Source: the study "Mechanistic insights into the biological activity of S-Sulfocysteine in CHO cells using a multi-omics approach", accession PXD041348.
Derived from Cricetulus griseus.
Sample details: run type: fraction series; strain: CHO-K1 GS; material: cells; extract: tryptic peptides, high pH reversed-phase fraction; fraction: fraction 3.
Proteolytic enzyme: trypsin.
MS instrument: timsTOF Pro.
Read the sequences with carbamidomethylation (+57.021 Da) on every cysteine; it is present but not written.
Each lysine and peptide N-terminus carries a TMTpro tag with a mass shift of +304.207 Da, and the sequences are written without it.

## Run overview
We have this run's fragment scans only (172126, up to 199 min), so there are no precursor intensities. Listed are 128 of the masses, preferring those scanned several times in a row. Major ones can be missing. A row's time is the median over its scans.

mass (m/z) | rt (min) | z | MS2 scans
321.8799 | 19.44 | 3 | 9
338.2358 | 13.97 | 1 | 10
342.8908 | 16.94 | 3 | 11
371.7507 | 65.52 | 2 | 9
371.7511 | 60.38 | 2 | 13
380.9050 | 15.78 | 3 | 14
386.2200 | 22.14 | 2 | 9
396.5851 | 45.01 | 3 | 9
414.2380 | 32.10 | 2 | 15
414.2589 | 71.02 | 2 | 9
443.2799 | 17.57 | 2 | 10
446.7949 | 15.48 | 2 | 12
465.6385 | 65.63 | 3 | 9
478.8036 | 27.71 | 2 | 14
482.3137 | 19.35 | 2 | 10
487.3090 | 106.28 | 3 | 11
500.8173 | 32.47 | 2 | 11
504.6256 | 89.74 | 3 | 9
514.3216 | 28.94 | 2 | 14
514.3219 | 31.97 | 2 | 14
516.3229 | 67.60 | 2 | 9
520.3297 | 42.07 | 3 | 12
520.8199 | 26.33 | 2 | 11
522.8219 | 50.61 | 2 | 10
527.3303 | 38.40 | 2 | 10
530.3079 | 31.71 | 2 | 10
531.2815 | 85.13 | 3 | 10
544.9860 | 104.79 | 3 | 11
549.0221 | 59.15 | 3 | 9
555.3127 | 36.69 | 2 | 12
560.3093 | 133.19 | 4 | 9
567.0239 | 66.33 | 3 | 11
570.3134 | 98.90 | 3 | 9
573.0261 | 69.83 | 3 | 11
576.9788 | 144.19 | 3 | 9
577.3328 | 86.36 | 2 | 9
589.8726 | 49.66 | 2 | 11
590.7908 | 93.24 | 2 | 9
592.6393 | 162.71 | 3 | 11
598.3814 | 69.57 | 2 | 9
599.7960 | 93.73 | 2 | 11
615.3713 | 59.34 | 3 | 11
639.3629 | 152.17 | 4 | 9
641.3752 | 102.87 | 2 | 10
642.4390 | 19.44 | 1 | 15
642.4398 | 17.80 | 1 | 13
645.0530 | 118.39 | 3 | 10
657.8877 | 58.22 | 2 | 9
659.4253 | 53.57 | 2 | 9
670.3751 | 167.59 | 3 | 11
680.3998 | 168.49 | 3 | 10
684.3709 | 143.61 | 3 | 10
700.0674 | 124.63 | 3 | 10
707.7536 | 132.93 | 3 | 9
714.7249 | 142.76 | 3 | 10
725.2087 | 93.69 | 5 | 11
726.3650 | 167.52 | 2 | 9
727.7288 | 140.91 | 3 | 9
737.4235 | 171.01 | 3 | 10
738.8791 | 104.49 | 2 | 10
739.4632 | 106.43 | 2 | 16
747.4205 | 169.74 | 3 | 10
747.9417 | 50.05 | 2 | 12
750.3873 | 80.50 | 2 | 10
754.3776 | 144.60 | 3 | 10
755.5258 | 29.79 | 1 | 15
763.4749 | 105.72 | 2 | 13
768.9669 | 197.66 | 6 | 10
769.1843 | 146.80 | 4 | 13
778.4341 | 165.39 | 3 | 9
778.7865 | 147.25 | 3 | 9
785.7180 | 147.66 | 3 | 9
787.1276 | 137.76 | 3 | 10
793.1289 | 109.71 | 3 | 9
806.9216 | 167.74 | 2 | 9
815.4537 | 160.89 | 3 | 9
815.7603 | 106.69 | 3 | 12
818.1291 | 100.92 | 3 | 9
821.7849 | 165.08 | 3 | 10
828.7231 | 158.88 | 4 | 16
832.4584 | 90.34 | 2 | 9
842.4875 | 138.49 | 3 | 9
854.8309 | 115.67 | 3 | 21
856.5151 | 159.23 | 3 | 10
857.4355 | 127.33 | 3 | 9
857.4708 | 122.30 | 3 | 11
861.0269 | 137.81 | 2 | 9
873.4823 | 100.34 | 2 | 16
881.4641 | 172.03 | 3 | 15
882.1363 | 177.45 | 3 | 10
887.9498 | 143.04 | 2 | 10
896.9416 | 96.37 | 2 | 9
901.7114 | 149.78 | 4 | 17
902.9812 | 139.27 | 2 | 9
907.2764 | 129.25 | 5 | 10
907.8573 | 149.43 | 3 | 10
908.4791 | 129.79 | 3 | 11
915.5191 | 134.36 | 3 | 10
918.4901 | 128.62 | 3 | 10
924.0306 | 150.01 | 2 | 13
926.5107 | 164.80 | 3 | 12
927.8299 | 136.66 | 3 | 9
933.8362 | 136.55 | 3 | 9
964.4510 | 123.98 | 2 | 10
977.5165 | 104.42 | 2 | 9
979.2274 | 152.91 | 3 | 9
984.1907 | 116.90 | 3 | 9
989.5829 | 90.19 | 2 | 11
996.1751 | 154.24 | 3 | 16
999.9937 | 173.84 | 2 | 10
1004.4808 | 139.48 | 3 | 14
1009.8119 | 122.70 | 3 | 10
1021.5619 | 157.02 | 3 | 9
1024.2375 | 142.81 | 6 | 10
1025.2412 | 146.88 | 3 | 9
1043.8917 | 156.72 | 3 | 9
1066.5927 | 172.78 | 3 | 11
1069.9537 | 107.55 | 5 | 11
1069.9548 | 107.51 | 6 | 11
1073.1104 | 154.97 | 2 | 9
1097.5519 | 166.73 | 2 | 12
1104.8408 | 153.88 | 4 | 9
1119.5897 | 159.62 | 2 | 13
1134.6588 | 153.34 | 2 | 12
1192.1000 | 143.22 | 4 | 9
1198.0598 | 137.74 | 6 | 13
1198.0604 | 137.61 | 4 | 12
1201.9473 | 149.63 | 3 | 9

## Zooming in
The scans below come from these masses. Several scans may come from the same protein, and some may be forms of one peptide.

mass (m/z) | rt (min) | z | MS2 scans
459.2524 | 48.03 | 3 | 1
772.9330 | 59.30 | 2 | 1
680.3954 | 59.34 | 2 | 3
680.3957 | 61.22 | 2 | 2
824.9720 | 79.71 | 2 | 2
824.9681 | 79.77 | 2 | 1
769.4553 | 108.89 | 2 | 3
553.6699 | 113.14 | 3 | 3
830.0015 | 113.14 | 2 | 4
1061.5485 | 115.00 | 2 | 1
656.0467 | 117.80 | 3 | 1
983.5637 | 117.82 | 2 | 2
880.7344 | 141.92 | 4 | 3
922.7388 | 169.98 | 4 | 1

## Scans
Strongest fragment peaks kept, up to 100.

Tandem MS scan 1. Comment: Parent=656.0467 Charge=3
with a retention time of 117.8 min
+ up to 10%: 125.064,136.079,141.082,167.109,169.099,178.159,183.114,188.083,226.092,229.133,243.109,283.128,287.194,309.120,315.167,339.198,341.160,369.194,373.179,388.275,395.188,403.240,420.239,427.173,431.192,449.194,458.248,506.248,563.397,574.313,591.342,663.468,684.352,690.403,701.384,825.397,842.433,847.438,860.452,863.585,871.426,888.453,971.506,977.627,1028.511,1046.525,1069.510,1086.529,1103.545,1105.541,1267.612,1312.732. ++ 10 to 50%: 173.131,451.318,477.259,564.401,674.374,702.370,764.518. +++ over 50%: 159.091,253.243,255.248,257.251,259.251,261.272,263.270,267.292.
Possible peptides: {"DGPQWTGGVTVLK": "99%"}
Marked peaks: 451.318 y1; 564.401 y2; 663.468 y3; 764.518 y4; 863.585 y5; 977.627 y7; 420.239 b1; 477.259 b2; 574.313 b3; 702.370 b4; 888.453 b5; 1046.525 b7; 1103.545 b8; 871.426 b5-NH3; 1028.511 b7-H2O; 674.374 a4; 860.452 a5; 315.167 internal-TGGV; 159.091 imm(W)

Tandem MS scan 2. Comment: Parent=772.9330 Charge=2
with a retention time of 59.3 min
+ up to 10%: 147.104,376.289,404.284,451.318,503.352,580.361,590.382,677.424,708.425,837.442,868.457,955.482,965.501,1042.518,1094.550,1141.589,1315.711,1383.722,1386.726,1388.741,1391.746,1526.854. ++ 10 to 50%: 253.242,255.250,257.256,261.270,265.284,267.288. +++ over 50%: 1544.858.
Possible peptides: {"VVSSCQEK": "90%"}
Marked peaks: 451.318 y1; 580.361 y2; 708.425 y3; 868.457 y4; 955.482 y5; 1042.518 y6; 1141.589 y7; 404.284 b1; 503.352 b2; 590.382 b3; 677.424 b4; 837.442 b5; 965.501 b6; 1094.550 b7; 376.289 a1; 1544.858 p

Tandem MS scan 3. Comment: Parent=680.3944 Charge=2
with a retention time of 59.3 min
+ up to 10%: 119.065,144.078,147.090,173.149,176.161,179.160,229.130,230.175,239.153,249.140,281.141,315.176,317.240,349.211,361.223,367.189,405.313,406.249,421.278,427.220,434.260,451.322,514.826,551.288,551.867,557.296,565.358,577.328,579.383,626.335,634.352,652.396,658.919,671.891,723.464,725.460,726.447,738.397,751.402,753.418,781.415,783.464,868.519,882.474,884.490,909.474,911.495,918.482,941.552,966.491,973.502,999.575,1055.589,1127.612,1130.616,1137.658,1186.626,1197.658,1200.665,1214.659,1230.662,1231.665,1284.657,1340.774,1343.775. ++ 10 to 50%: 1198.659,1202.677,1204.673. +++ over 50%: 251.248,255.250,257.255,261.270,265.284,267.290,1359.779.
Possible peptides: {"GSQGFQK": "90%"}
Marked peaks: 451.322 y1; 579.383 y2; 726.447 y3; 783.464 y4; 577.328 b3; 634.352 b4; 781.415 b5; 909.474 b6; 421.278 a2; 753.418 a5; 671.891 p-NH3++

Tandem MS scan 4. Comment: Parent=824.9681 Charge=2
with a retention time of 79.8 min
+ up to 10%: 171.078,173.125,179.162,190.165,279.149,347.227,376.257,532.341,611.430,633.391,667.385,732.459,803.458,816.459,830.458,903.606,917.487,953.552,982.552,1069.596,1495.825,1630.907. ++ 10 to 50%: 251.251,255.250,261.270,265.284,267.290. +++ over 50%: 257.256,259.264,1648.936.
Possible peptides: {"AGVTVSYSEK": "90%"}
Marked peaks: 667.385 y3; 830.458 y4; 917.487 y5; 376.257 b1; 532.341 b3; 633.391 b4; 732.459 b5; 982.552 b7; 1069.596 b8; 816.459 p-NH3++; 1648.936 p

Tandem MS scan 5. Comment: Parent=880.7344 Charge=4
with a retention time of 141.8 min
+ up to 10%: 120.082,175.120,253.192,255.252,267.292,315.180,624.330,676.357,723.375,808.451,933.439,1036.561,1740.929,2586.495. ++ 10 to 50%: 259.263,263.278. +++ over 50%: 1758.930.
Possible peptides: {"AGGGEPCPPEAAVCLLDGSKPLNLGK": "60%"}
Marked peaks: 676.357 b5; 933.439 b7
Probable second peptide in the scan: GDFIALDLGGSSFR/2 at m/z 879.97, with 175.120 y1; 624.330 b3; 723.375 y7; 808.451 b5; 1036.561 b7

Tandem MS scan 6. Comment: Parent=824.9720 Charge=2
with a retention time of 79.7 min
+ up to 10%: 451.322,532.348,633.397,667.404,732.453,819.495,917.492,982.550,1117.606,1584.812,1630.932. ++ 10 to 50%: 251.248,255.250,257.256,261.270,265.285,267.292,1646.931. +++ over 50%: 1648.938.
Same precursor as scan 4 and at about the same time. The peaks in common include scan 4's b3, b4, b5, b7 and y5.
Possible peptides: {"AGVTVSYSEK": "90%"}
Marked peaks: 451.322 y1; 667.404 y3; 917.492 y5; 1117.606 y7; 532.348 b3; 633.397 b4; 732.453 b5; 819.495 b6; 982.550 b7; 1648.938 p

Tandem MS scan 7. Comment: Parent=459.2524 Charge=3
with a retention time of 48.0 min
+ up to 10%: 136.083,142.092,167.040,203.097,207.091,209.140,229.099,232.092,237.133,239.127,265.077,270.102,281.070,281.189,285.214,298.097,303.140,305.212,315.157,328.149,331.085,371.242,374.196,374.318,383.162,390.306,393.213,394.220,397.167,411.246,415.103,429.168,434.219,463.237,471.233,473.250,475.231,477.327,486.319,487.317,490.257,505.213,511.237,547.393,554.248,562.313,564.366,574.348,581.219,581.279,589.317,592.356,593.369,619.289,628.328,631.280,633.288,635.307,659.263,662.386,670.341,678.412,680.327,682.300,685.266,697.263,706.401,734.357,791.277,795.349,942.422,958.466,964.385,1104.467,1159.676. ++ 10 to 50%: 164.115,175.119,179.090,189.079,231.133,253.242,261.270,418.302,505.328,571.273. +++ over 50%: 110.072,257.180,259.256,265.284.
Possible peptides: {"LSSNVCHVR": "99%"}
Marked peaks: 175.119 y1; 411.246 y3; 571.273 y4; 670.341 y5; 958.466 y8; 418.302 b1; 505.328 b2; 592.356 b3; 706.401 b4; 394.220 y3-NH3; 554.248 y4-NH3; 487.317 b2-H2O; 574.348 b3-H2O; 390.306 a1; 477.327 a2; 564.366 a3; 678.412 a4; 110.072 imm(H); 305.212 tag ion

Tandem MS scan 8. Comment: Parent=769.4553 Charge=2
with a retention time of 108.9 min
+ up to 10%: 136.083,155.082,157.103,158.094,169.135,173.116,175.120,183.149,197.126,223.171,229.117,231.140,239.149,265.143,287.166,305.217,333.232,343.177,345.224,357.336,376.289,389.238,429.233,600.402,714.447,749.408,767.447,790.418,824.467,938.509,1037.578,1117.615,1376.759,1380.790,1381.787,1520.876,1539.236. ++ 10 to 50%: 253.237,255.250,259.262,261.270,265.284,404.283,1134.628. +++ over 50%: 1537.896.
Possible peptides: {"VPVNGPPIDIGR": "99%"}
Marked peaks: 175.120 y1; 345.224 y3; 767.447 y7; 824.467 y8; 938.509 y9; 1037.578 y10; 1134.628 y11; 404.283 b1; 600.402 b3; 714.447 b4; 158.094 y1-NH3; 1117.615 y11-NH3; 376.289 a1; 1537.896 p; 305.217 tag ion

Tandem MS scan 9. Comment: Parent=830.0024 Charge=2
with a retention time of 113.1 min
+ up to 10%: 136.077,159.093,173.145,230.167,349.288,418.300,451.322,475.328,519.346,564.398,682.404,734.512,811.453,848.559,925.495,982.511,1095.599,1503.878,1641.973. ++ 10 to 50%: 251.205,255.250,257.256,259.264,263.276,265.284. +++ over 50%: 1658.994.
Possible peptides: {"LTYENGLLK": "90%"}
Marked peaks: 451.322 y1; 564.398 y2; 734.512 y4; 848.559 y5; 418.300 b1; 519.346 b2; 682.404 b3; 811.453 b4; 925.495 b5; 982.511 b6; 1095.599 b7; 1658.994 p; 136.077 imm(Y)

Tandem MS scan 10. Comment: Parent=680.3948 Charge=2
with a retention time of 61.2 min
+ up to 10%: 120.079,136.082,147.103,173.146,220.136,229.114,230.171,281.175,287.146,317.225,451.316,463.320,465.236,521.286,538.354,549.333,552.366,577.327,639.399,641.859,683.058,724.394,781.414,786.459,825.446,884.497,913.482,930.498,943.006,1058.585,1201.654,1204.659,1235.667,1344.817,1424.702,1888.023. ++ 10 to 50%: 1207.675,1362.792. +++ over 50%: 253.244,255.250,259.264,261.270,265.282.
The same precursor as scan 3, but 2 min later. Shared peaks include scan 3's b3, b5 and y1.
Possible peptides: {"GSQGFQK": "90%"}
Marked peaks: 451.316 y1; 577.327 b3; 781.414 b5; 549.333 a3; 120.079 imm(F)

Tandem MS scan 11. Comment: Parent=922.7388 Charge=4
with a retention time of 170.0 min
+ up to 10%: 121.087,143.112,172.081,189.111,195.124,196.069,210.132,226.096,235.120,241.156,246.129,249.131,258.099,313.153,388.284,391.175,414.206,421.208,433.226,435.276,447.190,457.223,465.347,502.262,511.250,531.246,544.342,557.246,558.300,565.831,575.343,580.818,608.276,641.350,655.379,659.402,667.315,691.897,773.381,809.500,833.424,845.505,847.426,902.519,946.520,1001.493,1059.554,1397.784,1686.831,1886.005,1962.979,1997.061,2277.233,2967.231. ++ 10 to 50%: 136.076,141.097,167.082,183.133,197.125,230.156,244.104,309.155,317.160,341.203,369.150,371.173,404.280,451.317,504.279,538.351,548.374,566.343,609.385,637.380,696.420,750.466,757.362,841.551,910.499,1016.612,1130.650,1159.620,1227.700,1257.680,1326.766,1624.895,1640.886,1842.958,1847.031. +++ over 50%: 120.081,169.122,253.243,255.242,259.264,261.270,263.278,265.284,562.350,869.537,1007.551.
Possible peptides: {"VTGPPIFNPVANEVYLNFESSTPCLADK": "99%"}
Marked peaks: 451.317 y1; 566.343 y2; 637.380 y3; 750.466 y4; 910.499 y5; 1007.551 y6; 504.279 y6++; 404.280 b1; 562.350 b3; 659.402 b4; 869.537 b6; 1016.612 b7; 1130.650 b8; 1227.700 b9; 1326.766 b10; 1640.886 b13; 2277.233 b18; 544.342 b3-H2O; 1886.005 b15-NH3; 371.173 internal-PCL; 511.250 internal-PVANE; 120.081 imm(F); 136.076 imm(Y)

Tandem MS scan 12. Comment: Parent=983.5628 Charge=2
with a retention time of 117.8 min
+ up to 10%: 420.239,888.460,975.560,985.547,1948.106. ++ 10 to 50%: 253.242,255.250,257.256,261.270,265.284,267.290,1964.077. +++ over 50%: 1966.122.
Possible peptides: {"DGPQWTGGVTVLK": "60%"}
Marked peaks: 420.239 b1; 888.460 b5; 1966.122 p

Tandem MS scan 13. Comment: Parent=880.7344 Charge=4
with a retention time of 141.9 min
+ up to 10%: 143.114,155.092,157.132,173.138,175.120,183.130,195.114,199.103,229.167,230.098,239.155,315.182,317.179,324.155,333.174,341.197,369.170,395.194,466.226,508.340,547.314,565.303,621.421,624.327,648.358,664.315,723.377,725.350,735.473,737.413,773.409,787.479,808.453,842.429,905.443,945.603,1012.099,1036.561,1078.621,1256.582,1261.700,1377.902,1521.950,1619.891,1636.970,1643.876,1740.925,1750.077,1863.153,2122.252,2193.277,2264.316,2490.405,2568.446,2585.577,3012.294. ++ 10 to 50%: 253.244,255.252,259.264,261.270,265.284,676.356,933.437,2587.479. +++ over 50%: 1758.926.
Possible peptides: {"AGGGEPCPPEAAVCLLDGSKPLNLGK": "99%"}
Marked peaks: 508.340 y2; 621.421 y3; 735.473 y4; 945.603 y6; 1377.902 y7; 1521.950 y9; 1636.970 y10; 1750.077 y11; 1863.153 y12; 1012.099 y13++; 2122.252 y14; 2193.277 y15; 2264.316 y16; 2490.405 y18; 2587.479 y19; 547.314 b4; 676.356 b5; 773.409 b6; 933.437 b7; 1256.582 b10; 648.358 a5; 905.443 a7; 324.155 internal-PPE; 395.194 internal-PPEA; 466.226 internal-PPEAA
Probable second peptide in the scan: GDFIALDLGGSSFR/2 at m/z 879.97, with 175.120 y1; 624.327 b3; 723.377 y7; 737.413 b4; 808.453 b5; 1036.561 b7

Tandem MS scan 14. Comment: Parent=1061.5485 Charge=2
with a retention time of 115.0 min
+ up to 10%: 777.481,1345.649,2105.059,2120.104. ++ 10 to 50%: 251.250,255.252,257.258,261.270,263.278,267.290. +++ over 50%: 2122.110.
Possible peptides: {"FICNDDIYPGTAK": "60%"}
Marked peaks: 777.481 y5; 1345.649 b8; 2122.110 p

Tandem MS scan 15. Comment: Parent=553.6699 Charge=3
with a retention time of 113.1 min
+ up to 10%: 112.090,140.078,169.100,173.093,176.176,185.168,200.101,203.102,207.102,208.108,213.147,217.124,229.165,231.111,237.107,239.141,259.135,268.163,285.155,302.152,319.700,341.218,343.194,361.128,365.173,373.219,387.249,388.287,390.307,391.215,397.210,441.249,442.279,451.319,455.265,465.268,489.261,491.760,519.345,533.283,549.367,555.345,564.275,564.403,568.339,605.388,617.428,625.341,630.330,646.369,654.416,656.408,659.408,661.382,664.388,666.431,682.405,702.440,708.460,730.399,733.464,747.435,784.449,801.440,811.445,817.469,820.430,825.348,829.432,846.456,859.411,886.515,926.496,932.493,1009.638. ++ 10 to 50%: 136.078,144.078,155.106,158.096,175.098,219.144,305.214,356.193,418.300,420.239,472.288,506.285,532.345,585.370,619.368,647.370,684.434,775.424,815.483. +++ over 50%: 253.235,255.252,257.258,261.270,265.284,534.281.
Same neutral mass as scan 9, at another charge and at about the same time. The peaks in common include scan 9's b1, b2, b3, b4, y1 and y2.
Possible peptides: {"LTYENGLLK": "90%"}
Marked peaks: 451.319 y1; 564.403 y2; 418.300 b1; 519.345 b2; 682.405 b3; 811.445 b4; 664.388 b3-H2O; 390.307 a1; 654.416 a3; 136.078 imm(Y); 305.214 tag ion
Probable second peptide in the scan: DNIQAMVIVPTR/3 at m/z 554.32, with 373.219 y3; 472.288 y4; 534.281 b2; 585.370 y5; 647.370 b3; 684.434 y6; 775.424 b4; 815.483 y7; 886.515 y8

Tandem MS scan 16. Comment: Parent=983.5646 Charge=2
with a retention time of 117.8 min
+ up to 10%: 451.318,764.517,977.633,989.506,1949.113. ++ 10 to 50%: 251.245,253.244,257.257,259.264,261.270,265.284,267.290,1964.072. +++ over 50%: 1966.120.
The same neutral mass as scan 1, in a different charge state and at about the same time. Shared peaks include that scan's y1, y4 and y7.
Possible peptides: {"DGPQWTGGVTVLK": "90%"}
Marked peaks: 451.318 y1; 764.517 y4; 977.633 y7; 989.506 b6; 1966.120 p

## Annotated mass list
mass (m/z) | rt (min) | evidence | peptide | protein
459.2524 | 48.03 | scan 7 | LSSNVCHVR | Igf2r
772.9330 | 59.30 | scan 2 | VVSSCQEK | Igf2r
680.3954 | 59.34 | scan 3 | GSQGFQK | Igf2r
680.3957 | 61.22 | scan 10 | GSQGFQK | Igf2r
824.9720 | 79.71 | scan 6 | AGVTVSYSEK | Igf2r
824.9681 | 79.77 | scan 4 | AGVTVSYSEK | Igf2r
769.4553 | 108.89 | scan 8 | VPVNGPPIDIGR | Igf2r
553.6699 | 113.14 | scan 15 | LTYENGLLK | Igf2r
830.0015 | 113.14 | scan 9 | LTYENGLLK | Igf2r
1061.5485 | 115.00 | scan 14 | FICNDDIYPGTAK (uncertain) | Igf2r, if the peptide is right
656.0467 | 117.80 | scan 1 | DGPQWTGGVTVLK | Igf2r
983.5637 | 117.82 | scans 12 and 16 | DGPQWTGGVTVLK | Igf2r
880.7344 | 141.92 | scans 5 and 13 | AGGGEPCPPEAAVCLLDGSKPLNLGK | Igf2r
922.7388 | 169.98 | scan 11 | VTGPPIFNPVANEVYLNFESSTPCLADK | Igf2r

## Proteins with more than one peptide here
- Scans 1, 2, 3, 4, 6, 7, 8, 9, 10, 11, 13, 15 and 16: 9 peptides of Cation-independent mannose-6-phosphate receptor (Igf2r, A0A8C2MX50). These scans cover residues 1265-1273, 1278-1285, 1287-1293, 1302-1310, 1415-1440, 1443-1455, 1537-1546 and 1716-1755 of its 2491 residues. Scans 5, 12 and 14 may belong here too.